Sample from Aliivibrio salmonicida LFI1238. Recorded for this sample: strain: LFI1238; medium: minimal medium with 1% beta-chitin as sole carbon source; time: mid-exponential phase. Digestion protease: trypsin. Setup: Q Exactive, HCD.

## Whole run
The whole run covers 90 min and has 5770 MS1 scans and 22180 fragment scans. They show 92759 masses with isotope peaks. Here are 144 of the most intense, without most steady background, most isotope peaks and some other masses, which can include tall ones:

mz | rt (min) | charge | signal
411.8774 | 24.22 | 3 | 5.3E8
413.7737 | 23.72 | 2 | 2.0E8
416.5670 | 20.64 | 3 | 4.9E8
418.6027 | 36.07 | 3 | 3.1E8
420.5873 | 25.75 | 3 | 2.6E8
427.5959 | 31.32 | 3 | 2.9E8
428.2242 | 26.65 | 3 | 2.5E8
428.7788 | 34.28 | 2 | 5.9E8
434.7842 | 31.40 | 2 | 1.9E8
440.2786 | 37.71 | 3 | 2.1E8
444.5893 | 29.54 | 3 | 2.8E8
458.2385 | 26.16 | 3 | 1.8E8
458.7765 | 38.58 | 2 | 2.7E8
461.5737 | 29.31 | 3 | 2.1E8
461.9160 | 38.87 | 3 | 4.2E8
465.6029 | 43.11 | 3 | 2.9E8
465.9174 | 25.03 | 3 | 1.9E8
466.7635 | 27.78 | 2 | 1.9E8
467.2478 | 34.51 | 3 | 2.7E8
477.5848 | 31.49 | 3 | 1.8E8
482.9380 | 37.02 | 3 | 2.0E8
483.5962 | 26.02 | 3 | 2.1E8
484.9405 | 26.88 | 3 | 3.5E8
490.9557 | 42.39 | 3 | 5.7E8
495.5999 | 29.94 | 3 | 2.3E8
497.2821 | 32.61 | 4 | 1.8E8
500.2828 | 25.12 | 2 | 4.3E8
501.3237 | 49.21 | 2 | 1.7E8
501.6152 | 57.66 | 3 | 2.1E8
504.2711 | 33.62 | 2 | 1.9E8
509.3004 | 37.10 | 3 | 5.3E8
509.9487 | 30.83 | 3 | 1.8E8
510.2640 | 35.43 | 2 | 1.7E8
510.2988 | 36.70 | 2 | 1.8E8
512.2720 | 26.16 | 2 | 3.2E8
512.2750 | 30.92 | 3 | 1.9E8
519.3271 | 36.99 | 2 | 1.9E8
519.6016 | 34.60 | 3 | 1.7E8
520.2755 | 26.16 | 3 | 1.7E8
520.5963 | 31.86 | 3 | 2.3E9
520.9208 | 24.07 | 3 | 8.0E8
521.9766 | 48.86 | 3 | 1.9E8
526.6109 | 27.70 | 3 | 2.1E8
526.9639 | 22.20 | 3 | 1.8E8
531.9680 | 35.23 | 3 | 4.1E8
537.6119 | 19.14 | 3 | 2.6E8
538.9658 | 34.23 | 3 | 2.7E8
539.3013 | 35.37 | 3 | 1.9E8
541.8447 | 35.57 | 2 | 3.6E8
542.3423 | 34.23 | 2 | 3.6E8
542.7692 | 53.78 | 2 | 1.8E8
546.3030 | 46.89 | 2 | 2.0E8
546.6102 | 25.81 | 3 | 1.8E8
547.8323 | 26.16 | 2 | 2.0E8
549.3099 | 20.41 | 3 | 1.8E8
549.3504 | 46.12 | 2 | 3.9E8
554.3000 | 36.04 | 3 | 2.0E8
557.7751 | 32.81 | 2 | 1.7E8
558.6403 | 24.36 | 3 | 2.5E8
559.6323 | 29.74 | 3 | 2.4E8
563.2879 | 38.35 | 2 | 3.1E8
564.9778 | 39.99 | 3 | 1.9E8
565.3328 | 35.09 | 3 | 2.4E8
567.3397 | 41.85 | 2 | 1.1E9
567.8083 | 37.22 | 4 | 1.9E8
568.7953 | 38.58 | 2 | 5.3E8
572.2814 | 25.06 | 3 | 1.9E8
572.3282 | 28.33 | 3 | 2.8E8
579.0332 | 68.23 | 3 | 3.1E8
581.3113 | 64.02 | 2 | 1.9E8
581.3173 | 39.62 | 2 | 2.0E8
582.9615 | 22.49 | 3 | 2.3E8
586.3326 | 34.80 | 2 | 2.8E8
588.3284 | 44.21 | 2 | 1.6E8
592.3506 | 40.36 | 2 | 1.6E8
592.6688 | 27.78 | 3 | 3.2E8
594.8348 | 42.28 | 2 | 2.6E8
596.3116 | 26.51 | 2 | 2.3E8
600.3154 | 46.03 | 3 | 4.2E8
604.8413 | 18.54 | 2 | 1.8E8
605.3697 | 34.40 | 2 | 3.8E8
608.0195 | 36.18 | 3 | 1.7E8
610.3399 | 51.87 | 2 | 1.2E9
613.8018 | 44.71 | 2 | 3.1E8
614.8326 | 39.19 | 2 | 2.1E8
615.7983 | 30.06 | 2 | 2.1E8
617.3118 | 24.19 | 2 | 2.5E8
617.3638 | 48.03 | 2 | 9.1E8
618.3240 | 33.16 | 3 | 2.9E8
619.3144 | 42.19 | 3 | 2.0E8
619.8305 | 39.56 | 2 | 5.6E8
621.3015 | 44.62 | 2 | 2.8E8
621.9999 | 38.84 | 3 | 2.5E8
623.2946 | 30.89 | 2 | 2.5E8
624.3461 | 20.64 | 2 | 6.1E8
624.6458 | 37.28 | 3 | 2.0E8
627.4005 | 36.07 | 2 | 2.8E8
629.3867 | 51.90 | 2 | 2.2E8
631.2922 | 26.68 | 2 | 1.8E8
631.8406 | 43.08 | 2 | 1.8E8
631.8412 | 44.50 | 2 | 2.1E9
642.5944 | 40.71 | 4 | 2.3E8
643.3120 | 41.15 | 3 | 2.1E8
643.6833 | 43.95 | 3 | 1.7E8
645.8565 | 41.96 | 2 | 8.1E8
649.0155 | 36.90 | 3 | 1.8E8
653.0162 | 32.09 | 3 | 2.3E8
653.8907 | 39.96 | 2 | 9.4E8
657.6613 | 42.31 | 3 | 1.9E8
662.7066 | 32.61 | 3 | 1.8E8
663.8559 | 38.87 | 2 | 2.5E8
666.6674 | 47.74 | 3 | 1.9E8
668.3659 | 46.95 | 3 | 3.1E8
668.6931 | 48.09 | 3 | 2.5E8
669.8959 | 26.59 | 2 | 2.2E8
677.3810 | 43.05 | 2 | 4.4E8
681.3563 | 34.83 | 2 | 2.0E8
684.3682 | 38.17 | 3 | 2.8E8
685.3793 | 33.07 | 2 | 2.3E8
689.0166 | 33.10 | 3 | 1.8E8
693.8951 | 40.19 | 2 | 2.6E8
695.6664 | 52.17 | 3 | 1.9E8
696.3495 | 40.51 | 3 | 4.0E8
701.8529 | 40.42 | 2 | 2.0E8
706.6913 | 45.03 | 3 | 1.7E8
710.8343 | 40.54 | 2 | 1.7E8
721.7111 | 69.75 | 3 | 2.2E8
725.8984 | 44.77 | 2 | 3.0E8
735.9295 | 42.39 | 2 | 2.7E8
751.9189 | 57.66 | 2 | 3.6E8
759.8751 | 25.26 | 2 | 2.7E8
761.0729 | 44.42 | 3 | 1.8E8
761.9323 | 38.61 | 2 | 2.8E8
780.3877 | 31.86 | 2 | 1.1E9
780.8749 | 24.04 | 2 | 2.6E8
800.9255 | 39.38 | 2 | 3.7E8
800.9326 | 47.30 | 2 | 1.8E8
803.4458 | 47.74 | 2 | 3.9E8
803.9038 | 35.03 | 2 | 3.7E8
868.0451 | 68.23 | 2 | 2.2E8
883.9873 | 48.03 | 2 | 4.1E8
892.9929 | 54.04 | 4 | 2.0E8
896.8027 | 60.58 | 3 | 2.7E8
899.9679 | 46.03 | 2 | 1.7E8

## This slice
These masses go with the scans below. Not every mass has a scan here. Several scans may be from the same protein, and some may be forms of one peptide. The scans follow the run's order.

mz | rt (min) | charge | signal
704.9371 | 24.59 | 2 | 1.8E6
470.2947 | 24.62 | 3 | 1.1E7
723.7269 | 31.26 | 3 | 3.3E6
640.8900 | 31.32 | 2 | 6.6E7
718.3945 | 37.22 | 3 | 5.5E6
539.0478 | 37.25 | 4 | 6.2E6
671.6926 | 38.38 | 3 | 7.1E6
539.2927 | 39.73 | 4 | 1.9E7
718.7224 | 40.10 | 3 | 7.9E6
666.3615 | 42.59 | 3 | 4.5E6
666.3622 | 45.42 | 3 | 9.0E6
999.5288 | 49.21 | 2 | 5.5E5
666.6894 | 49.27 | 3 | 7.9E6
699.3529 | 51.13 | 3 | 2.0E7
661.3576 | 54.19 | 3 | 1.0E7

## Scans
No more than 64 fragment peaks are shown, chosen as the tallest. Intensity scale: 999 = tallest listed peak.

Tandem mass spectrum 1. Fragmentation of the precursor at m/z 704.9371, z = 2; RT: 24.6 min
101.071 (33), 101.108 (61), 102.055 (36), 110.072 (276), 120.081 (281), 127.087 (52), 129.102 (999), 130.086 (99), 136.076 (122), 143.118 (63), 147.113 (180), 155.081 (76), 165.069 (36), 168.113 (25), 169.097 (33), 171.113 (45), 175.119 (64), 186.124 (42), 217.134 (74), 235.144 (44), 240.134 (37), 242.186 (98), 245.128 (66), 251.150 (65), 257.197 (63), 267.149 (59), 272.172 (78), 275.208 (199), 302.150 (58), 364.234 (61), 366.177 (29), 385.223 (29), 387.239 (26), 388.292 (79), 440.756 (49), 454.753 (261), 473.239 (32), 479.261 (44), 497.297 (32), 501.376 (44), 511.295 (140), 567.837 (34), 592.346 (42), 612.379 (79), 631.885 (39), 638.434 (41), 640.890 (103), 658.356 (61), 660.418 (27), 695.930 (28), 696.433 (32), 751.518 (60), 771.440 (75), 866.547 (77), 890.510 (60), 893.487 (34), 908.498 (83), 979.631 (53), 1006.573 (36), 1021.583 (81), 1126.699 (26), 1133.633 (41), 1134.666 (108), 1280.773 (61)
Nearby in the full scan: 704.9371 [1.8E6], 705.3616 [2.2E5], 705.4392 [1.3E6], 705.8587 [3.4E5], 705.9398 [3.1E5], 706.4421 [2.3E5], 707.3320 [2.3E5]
Ranked matches:
* KGPFIDLHLLKK, probability 99%
Labelled peaks: 101.108 (a1), 110.072 (imm. H), 120.081 (imm. F), 127.087 (internal GP-CO), 129.102 (y1-H2O), 130.086 (y1-NH3), 147.113 (y1), 155.081 (internal GP), 168.113 (b2-H2O), 169.097 (b2-NH3), 186.124 (b2), 217.134 (internal PF-CO), 242.186 (internal LK), 245.128 (internal PF), 251.150 (internal LH), 257.197 (y2-H2O), 275.208 (y2), 302.150 (internal GPF), 364.234 (internal LHL), 366.177 (internal DLH), 388.292 (y3), 454.753 (b8++), 473.239 (internal PFID), 479.261 (internal IDLH), 501.376 (y4), 511.295 (b9++), 567.837 (b10++), 612.379 (y10++), 631.885 (b11++), 638.434 (y5), 640.890 (y11++), 658.356 (b6), 695.930 (parent-H2O++), 696.433 (parent-H2O++ iso1), 751.518 (y6), 771.440 (b7), 866.547 (y7), 908.498 (b8), 979.631 (y8), 1021.583 (b9), 1126.699 (y9), 1134.666 (b10), 1280.773 (y11)

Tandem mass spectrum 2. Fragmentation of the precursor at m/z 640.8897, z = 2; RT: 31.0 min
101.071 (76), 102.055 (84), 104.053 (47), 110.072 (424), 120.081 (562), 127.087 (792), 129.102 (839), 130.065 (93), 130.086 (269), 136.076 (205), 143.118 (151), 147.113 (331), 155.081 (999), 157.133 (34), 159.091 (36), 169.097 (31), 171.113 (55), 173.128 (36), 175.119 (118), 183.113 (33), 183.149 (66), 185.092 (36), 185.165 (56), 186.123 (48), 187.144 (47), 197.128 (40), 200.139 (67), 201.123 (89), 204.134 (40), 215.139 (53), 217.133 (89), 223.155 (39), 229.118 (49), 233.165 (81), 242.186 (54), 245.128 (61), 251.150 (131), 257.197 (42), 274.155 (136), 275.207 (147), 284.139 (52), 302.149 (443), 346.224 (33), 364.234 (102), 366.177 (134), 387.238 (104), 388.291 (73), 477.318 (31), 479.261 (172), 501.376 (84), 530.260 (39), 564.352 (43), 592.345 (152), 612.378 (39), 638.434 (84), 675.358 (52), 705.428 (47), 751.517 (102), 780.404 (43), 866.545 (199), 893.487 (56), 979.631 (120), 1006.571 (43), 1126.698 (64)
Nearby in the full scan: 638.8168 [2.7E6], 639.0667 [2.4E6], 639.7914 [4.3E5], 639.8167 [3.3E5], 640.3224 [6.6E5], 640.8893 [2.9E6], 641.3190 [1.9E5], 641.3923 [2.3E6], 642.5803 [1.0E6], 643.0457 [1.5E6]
Relative to scan 1, the neutral mass is about 128.09 Da lighter. Shared peaks include that scan's y3, y4, y5, y6, y7, y8, y9 and y10++. Shifted by that mass: that scan's b6 to 530.260 (b5 here), b8 to 780.404 (b7 here), b9 to 893.487 (b8 here), b10 to 1006.571 (b9 here).
Ranked matches:
* GPFIDLHLLKK, probability 99%
Labelled peaks: 110.072 (imm. H), 120.081 (imm. F), 127.087 (a2), 129.102 (y1-H2O), 130.086 (y1-NH3), 147.113 (y1), 155.081 (b2), 201.123 (internal ID-CO), 217.133 (internal PF-CO), 223.155 (internal LH-CO), 229.118 (internal ID), 242.186 (internal LK), 245.128 (internal PF), 251.150 (internal LH), 257.197 (y2-H2O), 274.155 (a3), 275.207 (y2), 284.139 (b3-H2O), 302.149 (b3), 364.234 (internal LHL), 366.177 (internal DLH), 388.291 (y3), 477.318 (internal LHLL), 479.261 (internal IDLH), 501.376 (y4), 530.260 (b5), 612.378 (y10++), 638.434 (y5), 751.517 (y6), 780.404 (b7), 866.545 (y7), 893.487 (b8), 979.631 (y8), 1006.571 (b9), 1126.698 (y9)

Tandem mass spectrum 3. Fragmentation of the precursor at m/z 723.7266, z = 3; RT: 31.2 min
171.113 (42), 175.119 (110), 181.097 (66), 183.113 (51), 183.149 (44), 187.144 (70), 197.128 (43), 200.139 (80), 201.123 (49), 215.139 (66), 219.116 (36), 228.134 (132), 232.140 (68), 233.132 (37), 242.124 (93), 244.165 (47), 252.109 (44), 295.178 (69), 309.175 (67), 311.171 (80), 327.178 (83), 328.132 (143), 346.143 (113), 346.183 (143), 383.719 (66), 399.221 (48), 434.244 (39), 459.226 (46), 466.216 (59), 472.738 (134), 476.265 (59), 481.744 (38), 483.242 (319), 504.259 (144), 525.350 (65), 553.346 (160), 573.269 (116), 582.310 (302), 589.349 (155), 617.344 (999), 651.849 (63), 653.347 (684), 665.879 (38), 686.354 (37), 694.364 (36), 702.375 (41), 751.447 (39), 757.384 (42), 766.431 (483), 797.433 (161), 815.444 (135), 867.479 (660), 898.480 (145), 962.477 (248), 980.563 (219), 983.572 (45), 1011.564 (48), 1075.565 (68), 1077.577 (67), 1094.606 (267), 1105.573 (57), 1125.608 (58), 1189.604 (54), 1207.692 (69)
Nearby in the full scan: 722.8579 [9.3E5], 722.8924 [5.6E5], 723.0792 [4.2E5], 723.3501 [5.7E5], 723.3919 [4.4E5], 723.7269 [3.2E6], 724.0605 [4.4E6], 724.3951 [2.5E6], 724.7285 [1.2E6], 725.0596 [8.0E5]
Ranked matches:
* RSM[+15.9949]IIPTM[+15.9949]INLTIAVHNGR, probability 99%
Labelled peaks: 171.113 (internal AV), 175.119 (y1), 187.144 (internal LT-CO), 197.128 (internal LT-H2O), 200.139 (internal IN-CO), 215.139 (internal LT), 228.134 (internal IN), 232.140 (y2), 242.124 (y4++), 252.109 (internal HN), 309.175 (b5++), 327.178 (y6++), 328.132 (internal PTM[+15.9949]-H2O), 346.143 (internal PTM[+15.9949]), 346.183 (y3), 383.719 (y7++), 399.221 (b7-H2O++), 434.244 (y8++), 459.226 (internal IPTM[+15.9949]), 466.216 (y4-NH3), 472.738 (b8-H2O++), 476.265 (a4), 481.744 (b8++), 483.242 (y4), 504.259 (b4), 553.346 (b5-CH4SO), 573.269 (internal PTM[+15.9949]IN), 582.310 (y5), 589.349 (a5), 617.344 (b5), 651.849 (b11++), 653.347 (y6), 686.354 (internal PTM[+15.9949]INL), 702.375 (b12++), 751.447 (b7-CH4SO), 766.431 (y7), 797.433 (b7-H2O), 815.444 (b7), 867.479 (y8), 898.480 (b8-CH4SO), 962.477 (b8), 980.563 (y9), 1011.564 (b9-CH4SO), 1075.565 (b9), 1077.577 (y10-NH3), 1094.606 (y10), 1125.608 (b10-CH4SO), 1189.604 (b10), 1207.692 (y11)

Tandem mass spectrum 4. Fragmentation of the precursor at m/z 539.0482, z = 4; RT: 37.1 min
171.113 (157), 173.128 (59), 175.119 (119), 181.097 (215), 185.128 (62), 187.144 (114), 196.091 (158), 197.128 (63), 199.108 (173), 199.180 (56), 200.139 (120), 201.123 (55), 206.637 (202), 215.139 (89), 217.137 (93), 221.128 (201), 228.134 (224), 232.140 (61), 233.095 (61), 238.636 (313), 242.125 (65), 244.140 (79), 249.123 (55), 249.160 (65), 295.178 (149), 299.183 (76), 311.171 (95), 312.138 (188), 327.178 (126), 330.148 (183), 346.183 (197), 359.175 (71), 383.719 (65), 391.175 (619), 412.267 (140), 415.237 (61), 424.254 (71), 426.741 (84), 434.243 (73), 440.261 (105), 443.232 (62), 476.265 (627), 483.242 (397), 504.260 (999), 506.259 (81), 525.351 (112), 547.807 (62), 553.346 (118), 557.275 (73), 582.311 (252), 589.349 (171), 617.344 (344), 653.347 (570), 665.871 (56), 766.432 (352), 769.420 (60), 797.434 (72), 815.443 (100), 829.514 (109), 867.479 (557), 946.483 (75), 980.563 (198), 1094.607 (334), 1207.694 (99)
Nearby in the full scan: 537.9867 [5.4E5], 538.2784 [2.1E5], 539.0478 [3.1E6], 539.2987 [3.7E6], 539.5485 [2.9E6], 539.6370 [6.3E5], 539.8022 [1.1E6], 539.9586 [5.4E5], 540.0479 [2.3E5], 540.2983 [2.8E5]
Compared with scan 3, this peptide measures about 15.99 Da lighter. The peaks in common include scan 3's y6++, y7, y7++, y8, y8++, y9, y10 and y11. Moved by the same mass: scan 3's b8 to 946.483.
Ranked matches:
* RSM[+15.9949]IIPTMINLTIAVHNGR, probability 99%
Labelled peaks: 171.113 (internal AV), 175.119 (y1), 181.097 (internal PT-H2O), 185.128 (internal IA), 187.144 (internal LT-CO), 196.091 (b3++), 197.128 (internal LT-H2O), 199.108 (internal PT), 200.139 (internal IN-CO), 215.139 (internal LT), 228.134 (internal IN), 232.140 (y2), 233.095 (internal TM), 242.125 (y4++), 244.140 (b2), 312.138 (internal PTM-H2O), 327.178 (y6++), 330.148 (internal PTM), 346.183 (y3), 359.175 (internal MIN), 383.719 (y7++), 391.175 (b3), 434.243 (y8++), 440.261 (b4-CH4SO), 443.232 (internal IPTM), 476.265 (a4), 483.242 (y4), 504.260 (b4), 547.807 (y10++), 553.346 (b5-CH4SO), 557.275 (internal PTMIN), 582.311 (y5), 589.349 (a5), 617.344 (b5), 653.347 (y6), 766.432 (y7), 797.434 (b7-H2O), 815.443 (b7), 867.479 (y8), 946.483 (b8), 980.563 (y9), 1094.607 (y10), 1207.694 (y11)

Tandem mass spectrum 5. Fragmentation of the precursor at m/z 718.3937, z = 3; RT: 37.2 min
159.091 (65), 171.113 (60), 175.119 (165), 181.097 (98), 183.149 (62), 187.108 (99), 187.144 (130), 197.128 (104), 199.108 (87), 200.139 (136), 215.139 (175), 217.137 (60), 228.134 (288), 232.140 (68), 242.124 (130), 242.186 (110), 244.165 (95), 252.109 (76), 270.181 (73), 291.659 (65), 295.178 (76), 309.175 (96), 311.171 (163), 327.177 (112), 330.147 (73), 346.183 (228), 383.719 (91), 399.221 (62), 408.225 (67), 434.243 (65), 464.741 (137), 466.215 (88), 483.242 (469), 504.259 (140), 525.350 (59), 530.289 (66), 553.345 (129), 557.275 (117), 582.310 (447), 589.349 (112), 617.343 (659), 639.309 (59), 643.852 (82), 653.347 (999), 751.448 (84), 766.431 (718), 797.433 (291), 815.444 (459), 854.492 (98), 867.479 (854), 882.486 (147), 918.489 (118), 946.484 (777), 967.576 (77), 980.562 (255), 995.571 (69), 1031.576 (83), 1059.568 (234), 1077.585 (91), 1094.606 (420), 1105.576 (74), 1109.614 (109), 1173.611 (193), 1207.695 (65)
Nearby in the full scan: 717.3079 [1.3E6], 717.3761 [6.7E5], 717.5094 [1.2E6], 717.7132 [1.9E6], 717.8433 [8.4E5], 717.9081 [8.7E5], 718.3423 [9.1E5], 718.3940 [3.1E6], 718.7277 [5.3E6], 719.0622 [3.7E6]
The same neutral mass as scan 4, at another charge and at about the same time. The peaks in common include that scan's y6++, y7, y7++, y8, y8++, y9, y10 and y11.
Ranked matches:
* RSM[+15.9949]IIPTMINLTIAVHNGR, probability 99%
Labelled peaks: 171.113 (internal AV), 175.119 (y1), 181.097 (internal PT-H2O), 187.144 (internal LT-CO), 197.128 (internal LT-H2O), 199.108 (internal PT), 200.139 (internal IN-CO), 215.139 (internal LT), 228.134 (internal IN), 232.140 (y2), 242.124 (y4++), 252.109 (internal HN), 291.659 (y5++), 309.175 (b5++), 327.177 (y6++), 330.147 (internal PTM), 346.183 (y3), 383.719 (y7++), 399.221 (b7-H2O++), 408.225 (b7++), 434.243 (y8++), 464.741 (b8-H2O++), 466.215 (y4-NH3), 483.242 (y4), 504.259 (b4), 530.289 (b9++), 553.345 (b5-CH4SO), 557.275 (internal PTMIN), 582.310 (y5), 589.349 (a5), 617.343 (b5), 643.852 (b11++), 653.347 (y6), 751.448 (b7-CH4SO), 766.431 (y7), 797.433 (b7-H2O), 815.444 (b7), 867.479 (y8), 882.486 (b8-CH4SO), 918.489 (a8), 946.484 (b8), 980.562 (y9), 995.571 (b9-CH4SO), 1031.576 (a9), 1059.568 (b9), 1077.585 (y10-NH3), 1094.606 (y10), 1109.614 (b10-CH4SO), 1173.611 (b10), 1207.695 (y11)

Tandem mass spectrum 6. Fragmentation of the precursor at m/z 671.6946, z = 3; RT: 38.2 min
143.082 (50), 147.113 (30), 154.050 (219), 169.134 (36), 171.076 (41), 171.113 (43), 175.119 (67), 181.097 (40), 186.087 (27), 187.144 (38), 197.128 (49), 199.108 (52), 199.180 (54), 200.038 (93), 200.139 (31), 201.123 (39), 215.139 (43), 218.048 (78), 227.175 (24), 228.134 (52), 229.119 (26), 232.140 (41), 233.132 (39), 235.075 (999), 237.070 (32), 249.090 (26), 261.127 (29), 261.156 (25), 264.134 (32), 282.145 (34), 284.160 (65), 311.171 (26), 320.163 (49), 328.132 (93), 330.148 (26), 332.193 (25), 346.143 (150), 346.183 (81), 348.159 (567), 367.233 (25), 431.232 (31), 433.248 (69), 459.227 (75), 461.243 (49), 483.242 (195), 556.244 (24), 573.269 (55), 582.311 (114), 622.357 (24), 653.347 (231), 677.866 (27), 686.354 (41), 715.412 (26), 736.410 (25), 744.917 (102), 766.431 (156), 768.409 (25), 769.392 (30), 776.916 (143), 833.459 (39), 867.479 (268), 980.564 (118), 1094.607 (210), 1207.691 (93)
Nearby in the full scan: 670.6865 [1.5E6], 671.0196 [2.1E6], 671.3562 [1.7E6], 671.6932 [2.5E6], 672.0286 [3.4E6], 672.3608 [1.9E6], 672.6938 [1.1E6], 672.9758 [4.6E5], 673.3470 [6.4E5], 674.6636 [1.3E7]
Against scan 5, the neutral mass is about 140.10 Da lighter. Recurring here: that scan's y4, y5, y6, y7, y8, y9, y10 and y11.
Ranked matches:
* SM[+15.9949]IIPTM[+15.9949]INLTIAVHNGR, probability 99%
Labelled peaks: 171.076 (b2-CH4SO), 171.113 (internal AV), 175.119 (y1), 181.097 (internal PT-H2O), 187.144 (internal LT-CO), 197.128 (internal LT-H2O), 199.108 (internal PT), 199.180 (internal II-CO), 200.139 (internal IN-CO), 215.139 (internal LT), 227.175 (internal II), 228.134 (internal IN), 232.140 (y2), 233.132 (internal M[+15.9949]I-CO), 235.075 (b2), 249.090 (internal TM[+15.9949]), 261.127 (internal M[+15.9949]I), 284.160 (b3-CH4SO), 320.163 (a3), 328.132 (internal PTM[+15.9949]-H2O), 330.148 (b3-H2O), 346.143 (internal PTM[+15.9949]), 346.183 (y3), 348.159 (b3), 433.248 (a4), 459.227 (internal IPTM[+15.9949]), 461.243 (b4), 483.242 (y4), 573.269 (internal PTM[+15.9949]IN), 582.311 (y5), 653.347 (y6), 677.866 (y12++), 686.354 (internal PTM[+15.9949]INL), 744.917 (y14-CH4SO++), 766.431 (y7), 768.409 (y14-NH3++), 776.916 (y14++), 833.459 (y15++), 867.479 (y8), 980.564 (y9), 1094.607 (y10), 1207.691 (y11)

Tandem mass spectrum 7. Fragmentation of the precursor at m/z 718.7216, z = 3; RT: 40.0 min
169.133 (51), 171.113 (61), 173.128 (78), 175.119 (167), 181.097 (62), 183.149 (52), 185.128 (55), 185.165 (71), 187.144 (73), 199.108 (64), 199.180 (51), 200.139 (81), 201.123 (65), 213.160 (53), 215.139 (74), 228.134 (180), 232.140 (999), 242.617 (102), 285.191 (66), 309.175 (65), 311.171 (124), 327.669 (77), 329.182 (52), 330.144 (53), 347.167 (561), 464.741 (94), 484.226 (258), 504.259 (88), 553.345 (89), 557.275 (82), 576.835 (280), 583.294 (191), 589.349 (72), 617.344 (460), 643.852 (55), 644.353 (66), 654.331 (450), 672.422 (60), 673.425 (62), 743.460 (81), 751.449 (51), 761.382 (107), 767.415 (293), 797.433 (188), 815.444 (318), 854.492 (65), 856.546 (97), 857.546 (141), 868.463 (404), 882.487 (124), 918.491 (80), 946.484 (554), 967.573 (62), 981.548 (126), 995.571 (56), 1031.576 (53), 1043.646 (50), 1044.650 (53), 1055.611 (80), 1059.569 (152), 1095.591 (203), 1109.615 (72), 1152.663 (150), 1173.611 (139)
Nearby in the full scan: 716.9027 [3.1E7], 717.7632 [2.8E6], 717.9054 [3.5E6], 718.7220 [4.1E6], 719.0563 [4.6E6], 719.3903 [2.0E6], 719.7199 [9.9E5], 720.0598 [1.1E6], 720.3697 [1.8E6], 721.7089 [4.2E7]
Compared with scan 4, the neutral mass is about 0.98 Da heavier. Recurring here: scan 4's b4, b5, b7, b8, y1 and y2. Moved by the same mass, divided by the ion's charge: that scan's y3 to 347.167, y4 to 484.226, y4++ to 242.617, y5 to 583.294, y6 to 654.331.
Ranked matches:
* RSM[+15.9949]IIPTMINLTIAVHN[+0.9840]GR, probability 99%
Labelled peaks: 171.113 (internal AV), 175.119 (y1), 181.097 (internal PT-H2O), 185.128 (internal IA), 187.144 (internal LT-CO), 199.108 (internal PT), 200.139 (internal IN-CO), 215.139 (internal LT), 228.134 (internal IN), 232.140 (y2), 242.617 (y4++), 309.175 (b5++), 311.171 (internal NLT-H2O), 327.669 (y6++), 329.182 (internal NLT), 330.144 (y3-NH3), 347.167 (y3), 464.741 (b8-H2O++), 484.226 (y4), 504.259 (b4), 553.345 (b5-CH4SO), 557.275 (internal PTMIN), 583.294 (y5), 589.349 (a5), 617.344 (b5), 643.852 (b11++), 644.353 (b11++ iso1), 654.331 (y6), 751.449 (b7-CH4SO), 767.415 (y7), 797.433 (b7-H2O), 815.444 (b7), 868.463 (y8), 882.487 (y16++), 918.491 (a8), 946.484 (b8), 981.548 (y9), 995.571 (b9-CH4SO), 1031.576 (a9), 1059.569 (b9), 1095.591 (y10), 1109.615 (b10-CH4SO), 1173.611 (b10)

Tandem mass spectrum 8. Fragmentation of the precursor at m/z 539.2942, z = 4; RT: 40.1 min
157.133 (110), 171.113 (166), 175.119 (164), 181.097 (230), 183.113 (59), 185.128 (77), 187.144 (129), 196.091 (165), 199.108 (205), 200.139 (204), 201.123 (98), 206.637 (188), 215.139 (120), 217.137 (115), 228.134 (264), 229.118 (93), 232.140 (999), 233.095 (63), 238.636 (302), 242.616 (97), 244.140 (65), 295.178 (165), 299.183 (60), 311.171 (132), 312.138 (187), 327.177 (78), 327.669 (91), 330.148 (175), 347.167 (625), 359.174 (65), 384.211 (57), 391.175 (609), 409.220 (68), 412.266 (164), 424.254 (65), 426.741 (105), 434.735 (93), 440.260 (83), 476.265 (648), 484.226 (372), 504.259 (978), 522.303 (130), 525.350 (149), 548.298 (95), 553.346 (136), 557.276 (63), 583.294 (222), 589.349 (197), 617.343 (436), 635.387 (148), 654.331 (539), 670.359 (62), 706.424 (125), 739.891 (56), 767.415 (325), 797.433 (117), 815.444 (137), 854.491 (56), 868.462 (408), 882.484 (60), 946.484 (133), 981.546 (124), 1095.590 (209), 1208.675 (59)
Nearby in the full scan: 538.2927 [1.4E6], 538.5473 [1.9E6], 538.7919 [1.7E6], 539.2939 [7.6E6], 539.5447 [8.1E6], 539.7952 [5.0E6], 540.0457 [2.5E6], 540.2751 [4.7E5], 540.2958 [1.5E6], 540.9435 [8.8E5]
The same neutral mass as scan 7, in a different charge state and at about the same time. Recurring here: that scan's y4++, y5, y6, y6++, y7, y8, y9 and y10.
Ranked matches:
* RSM[+15.9949]IIPTMINLTIAVHN[+0.9840]GR, probability 99%
Labelled peaks: 157.133 (internal IA-CO), 171.113 (internal AV), 175.119 (y1), 181.097 (internal PT-H2O), 185.128 (internal IA), 187.144 (internal LT-CO), 196.091 (b3++), 199.108 (internal PT), 200.139 (internal IN-CO), 215.139 (internal LT), 228.134 (internal IN), 232.140 (y2), 233.095 (internal TM), 242.616 (y4++), 244.140 (b2), 312.138 (internal PTM-H2O), 327.177 (b3-CH4SO), 327.669 (y6++), 330.148 (internal PTM), 347.167 (y3), 359.174 (internal MIN), 384.211 (y7++), 391.175 (b3), 434.735 (y8++), 440.260 (b4-CH4SO), 476.265 (a4), 484.226 (y4), 504.259 (b4), 548.298 (y10++), 553.346 (b5-CH4SO), 557.276 (internal PTMIN), 583.294 (y5), 589.349 (a5), 617.343 (b5), 654.331 (y6), 670.359 (y12++), 767.415 (y7), 797.433 (b7-H2O), 815.444 (b7), 868.462 (y8), 882.484 (b8-CH4SO), 946.484 (b8), 981.546 (y9), 1095.590 (y10), 1208.675 (y11)

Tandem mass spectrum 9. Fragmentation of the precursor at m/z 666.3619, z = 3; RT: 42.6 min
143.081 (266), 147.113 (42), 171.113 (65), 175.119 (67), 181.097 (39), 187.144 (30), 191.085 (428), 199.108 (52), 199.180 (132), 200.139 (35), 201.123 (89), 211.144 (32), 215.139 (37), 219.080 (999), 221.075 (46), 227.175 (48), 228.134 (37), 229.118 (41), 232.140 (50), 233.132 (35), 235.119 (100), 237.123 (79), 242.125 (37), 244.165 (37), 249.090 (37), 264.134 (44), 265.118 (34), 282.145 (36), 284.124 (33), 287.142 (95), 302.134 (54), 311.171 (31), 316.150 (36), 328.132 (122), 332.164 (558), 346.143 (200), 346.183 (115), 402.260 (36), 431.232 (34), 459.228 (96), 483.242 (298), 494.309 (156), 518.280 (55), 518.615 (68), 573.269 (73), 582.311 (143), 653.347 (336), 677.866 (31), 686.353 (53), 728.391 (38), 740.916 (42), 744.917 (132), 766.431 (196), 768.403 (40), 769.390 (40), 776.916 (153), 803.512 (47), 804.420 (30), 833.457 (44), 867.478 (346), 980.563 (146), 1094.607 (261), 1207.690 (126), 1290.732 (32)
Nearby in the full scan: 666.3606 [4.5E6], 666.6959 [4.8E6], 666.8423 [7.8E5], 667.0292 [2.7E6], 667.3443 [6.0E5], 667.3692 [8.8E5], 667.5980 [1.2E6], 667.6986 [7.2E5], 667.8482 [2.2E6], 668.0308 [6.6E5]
Relative to scan 6, this peptide measures about 16.00 Da lighter. Recurring here: that scan's y7, y8, y9, y10, y11, y12++, y14++ and y15++. Shifted by that mass: that scan's b2 to 219.080, b3 to 332.164.
Ranked matches:
* SMIIPTM[+15.9949]INLTIAVHNGR, probability 99%
Labelled peaks: 171.113 (internal AV), 175.119 (y1), 181.097 (internal PT-H2O), 187.144 (internal LT-CO), 191.085 (a2), 199.108 (internal PT), 199.180 (internal II-CO), 200.139 (internal IN-CO), 211.144 (internal IP), 215.139 (internal LT), 219.080 (b2), 227.175 (internal II), 228.134 (internal IN), 232.140 (y2), 242.125 (y4++), 249.090 (internal TM[+15.9949]), 328.132 (internal PTM[+15.9949]-H2O), 332.164 (b3), 346.143 (internal PTM[+15.9949]), 346.183 (y3), 459.228 (internal IPTM[+15.9949]), 483.242 (y4), 573.269 (internal PTM[+15.9949]IN), 582.311 (y5), 653.347 (y6), 677.866 (y12++), 686.353 (internal PTM[+15.9949]INL), 728.391 (y13++), 744.917 (y14-CH4SO++), 766.431 (y7), 768.403 (y14-NH3++), 776.916 (y14++), 833.457 (y15++), 867.478 (y8), 980.563 (y9), 1094.607 (y10), 1207.690 (y11), 1290.732 (y12-CH4SO)

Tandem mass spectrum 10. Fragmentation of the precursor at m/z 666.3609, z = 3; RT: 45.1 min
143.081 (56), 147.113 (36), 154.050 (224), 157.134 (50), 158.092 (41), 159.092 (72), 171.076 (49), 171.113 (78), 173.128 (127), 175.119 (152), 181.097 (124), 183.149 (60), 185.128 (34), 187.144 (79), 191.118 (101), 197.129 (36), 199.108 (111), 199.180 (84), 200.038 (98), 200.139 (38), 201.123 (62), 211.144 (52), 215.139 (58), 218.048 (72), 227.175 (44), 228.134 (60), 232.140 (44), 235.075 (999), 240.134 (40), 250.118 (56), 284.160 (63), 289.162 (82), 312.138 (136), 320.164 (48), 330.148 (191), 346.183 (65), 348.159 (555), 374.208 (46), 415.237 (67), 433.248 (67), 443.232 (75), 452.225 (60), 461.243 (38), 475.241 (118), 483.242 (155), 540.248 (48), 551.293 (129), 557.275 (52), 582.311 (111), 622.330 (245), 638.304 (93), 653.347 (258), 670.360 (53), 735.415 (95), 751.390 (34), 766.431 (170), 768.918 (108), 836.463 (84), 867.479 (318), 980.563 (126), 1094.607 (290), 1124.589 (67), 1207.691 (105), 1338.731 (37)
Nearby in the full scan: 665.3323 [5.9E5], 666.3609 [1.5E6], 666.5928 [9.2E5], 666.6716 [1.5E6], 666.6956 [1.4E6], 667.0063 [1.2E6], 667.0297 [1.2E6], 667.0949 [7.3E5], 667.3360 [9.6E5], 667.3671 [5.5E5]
Same precursor as scan 9, but 3 min later. A modification may sit on another residue here, which would move the fragments between the two sites. Recurring here: that scan's y4, y5, y6, y7, y8, y9, y10 and y11.
Ranked matches:
* SM[+15.9949]IIPTMINLTIAVHNGR, probability 99%
Labelled peaks: 157.134 (internal IA-CO), 158.092 (y1-NH3), 171.076 (b2-CH4SO), 171.113 (internal AV), 175.119 (y1), 181.097 (internal PT-H2O), 183.149 (internal IP-CO), 185.128 (internal IA), 187.144 (internal LT-CO), 197.129 (internal LT-H2O), 199.108 (internal PT), 199.180 (internal II-CO), 200.139 (internal IN-CO), 211.144 (internal IP), 215.139 (internal LT), 227.175 (internal II), 228.134 (internal IN), 232.140 (y2), 235.075 (b2), 284.160 (b3-CH4SO), 320.164 (a3), 330.148 (b3-H2O), 346.183 (y3), 348.159 (b3), 374.208 (internal M[+15.9949]II), 433.248 (a4), 443.232 (b4-H2O), 461.243 (b4), 483.242 (y4), 557.275 (internal PTMIN), 582.311 (y5), 653.347 (y6), 670.360 (internal PTMINL), 766.431 (y7), 768.918 (y14++), 867.479 (y8), 980.563 (y9), 1094.607 (y10), 1207.691 (y11), 1338.731 (y12)

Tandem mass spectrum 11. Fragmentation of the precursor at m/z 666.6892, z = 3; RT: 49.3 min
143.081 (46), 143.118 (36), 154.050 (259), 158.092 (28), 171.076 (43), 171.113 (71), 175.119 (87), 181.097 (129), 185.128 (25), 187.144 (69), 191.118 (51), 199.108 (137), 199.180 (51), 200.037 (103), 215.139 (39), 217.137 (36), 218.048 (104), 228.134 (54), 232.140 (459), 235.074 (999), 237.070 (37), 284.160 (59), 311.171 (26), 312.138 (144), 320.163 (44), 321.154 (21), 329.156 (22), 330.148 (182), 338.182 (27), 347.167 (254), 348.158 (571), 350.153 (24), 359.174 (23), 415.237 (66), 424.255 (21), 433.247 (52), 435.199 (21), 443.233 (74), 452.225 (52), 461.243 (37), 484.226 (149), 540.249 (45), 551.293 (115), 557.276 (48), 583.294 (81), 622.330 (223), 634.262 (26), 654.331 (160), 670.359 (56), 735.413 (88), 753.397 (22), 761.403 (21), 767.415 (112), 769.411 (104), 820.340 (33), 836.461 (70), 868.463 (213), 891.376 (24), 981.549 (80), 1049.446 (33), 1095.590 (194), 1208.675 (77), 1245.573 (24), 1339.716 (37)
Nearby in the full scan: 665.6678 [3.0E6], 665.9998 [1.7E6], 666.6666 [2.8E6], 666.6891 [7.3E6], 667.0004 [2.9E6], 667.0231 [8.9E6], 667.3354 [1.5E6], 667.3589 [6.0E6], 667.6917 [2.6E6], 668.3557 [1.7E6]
Compared with scan 9, the neutral mass is about 0.98 Da heavier. Shared peaks include scan 9's y1 and y2. Shifted by that mass: scan 9's y3 to 347.167, y4 to 484.226, y5 to 583.294, y6 to 654.331, y7 to 767.415.
Ranked matches:
* SM[+15.9949]IIPTMINLTIAVHN[+0.9840]GR, probability 99%
Labelled peaks: 143.118 (internal AV-CO), 158.092 (y1-NH3), 171.076 (b2-CH4SO), 171.113 (internal AV), 175.119 (y1), 181.097 (internal PT-H2O), 185.128 (internal IA), 187.144 (internal LT-CO), 199.108 (internal PT), 215.139 (internal LT), 228.134 (internal IN), 232.140 (y2), 235.074 (b2), 284.160 (b3-CH4SO), 320.163 (a3), 329.156 (y3-H2O), 330.148 (b3-H2O), 347.167 (y3), 348.158 (b3), 359.174 (internal MIN), 433.247 (a4), 443.233 (b4-H2O), 461.243 (b4), 484.226 (y4), 557.276 (internal PTMIN), 583.294 (y5), 654.331 (y6), 670.359 (y12++), 767.415 (y7), 769.411 (y14++), 868.463 (y8), 981.549 (y9), 1095.590 (y10), 1208.675 (y11), 1339.716 (y12)

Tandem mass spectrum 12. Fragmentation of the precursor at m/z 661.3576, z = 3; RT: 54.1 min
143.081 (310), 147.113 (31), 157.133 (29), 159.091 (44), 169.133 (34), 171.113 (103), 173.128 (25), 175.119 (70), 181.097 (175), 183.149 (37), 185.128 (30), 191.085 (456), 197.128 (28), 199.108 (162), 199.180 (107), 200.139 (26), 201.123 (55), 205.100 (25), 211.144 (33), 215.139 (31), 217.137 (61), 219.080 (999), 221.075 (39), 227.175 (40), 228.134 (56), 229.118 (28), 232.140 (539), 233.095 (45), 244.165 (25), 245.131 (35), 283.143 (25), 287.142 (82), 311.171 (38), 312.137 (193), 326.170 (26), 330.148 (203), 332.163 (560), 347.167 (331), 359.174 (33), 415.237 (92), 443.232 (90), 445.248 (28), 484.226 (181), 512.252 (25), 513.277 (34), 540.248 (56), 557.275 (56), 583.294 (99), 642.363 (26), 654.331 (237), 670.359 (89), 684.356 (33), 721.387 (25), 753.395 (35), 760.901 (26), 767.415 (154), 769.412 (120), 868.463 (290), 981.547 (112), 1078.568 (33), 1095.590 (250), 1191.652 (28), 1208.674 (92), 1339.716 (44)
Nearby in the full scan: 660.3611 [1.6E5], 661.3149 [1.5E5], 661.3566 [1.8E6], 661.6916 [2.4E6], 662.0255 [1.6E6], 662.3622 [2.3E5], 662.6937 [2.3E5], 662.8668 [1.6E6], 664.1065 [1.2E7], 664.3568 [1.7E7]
Relative to scan 11, this peptide measures about 15.99 Da lighter. The peaks in common include scan 11's y7, y8, y9, y10, y11, y12, y12++ and y14++. Moved by the same mass: scan 11's b2 to 219.080, b3 to 332.163, b4 to 445.248.
Ranked matches:
* SMIIPTMINLTIAVHN[+0.9840]GR, probability 99%
Labelled peaks: 157.133 (internal IA-CO), 171.113 (internal AV), 175.119 (y1), 181.097 (internal PT-H2O), 183.149 (internal IP-CO), 185.128 (internal IA), 191.085 (a2), 197.128 (internal LT-H2O), 199.108 (internal PT), 199.180 (internal II-CO), 200.139 (internal IN-CO), 205.100 (internal TM-CO), 211.144 (internal IP), 215.139 (internal LT), 217.137 (internal MI-CO), 219.080 (b2), 227.175 (internal II), 228.134 (internal IN), 232.140 (y2), 233.095 (internal TM), 245.131 (internal MI), 312.137 (internal PTM-H2O), 330.148 (internal PTM), 332.163 (b3), 347.167 (y3), 359.174 (internal MIN), 443.232 (internal IPTM), 445.248 (b4), 484.226 (y4), 557.275 (internal PTMIN), 583.294 (y5), 654.331 (y6), 670.359 (y12++), 760.901 (y14-NH3++), 767.415 (y7), 769.412 (y14++), 868.463 (y8), 981.547 (y9), 1078.568 (y10-NH3), 1095.590 (y10), 1191.652 (y11-NH3), 1208.674 (y11), 1339.716 (y12)

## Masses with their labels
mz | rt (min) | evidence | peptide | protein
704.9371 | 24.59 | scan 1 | KGPFIDLHLLKK | rpsS
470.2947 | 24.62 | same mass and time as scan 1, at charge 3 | KGPFIDLHLLKK | rpsS
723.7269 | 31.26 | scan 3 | RSM[+15.9949]IIPTM[+15.9949]INLTIAVHNGR | rpsS
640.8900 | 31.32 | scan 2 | GPFIDLHLLKK | rpsS
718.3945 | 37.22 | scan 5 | RSM[+15.9949]IIPTMINLTIAVHNGR | rpsS
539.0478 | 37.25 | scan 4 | RSM[+15.9949]IIPTMINLTIAVHNGR | rpsS
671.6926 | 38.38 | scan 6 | SM[+15.9949]IIPTM[+15.9949]INLTIAVHNGR | rpsS
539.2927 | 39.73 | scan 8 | RSM[+15.9949]IIPTMINLTIAVHN[+0.9840]GR | rpsS
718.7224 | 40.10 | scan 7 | RSM[+15.9949]IIPTMINLTIAVHN[+0.9840]GR | rpsS
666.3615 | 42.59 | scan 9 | SMIIPTM[+15.9949]INLTIAVHNGR | rpsS
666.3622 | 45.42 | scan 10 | SM[+15.9949]IIPTMINLTIAVHNGR | rpsS
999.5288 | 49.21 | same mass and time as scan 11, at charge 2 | SM[+15.9949]IIPTMINLTIAVHN[+0.9840]GR | rpsS
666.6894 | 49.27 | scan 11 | SM[+15.9949]IIPTMINLTIAVHN[+0.9840]GR | rpsS
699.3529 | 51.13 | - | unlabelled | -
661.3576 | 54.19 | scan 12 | SMIIPTMINLTIAVHN[+0.9840]GR | rpsS

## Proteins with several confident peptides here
- Scans 1, 2, 3, 4, 5, 6, 7, 8, 9, 10, 11 and 12: 4 peptides of Small ribosomal subunit protein uS19 (rpsS, B6EPS9). These scans cover residues 7-18 and 37-55 of its 92 residues.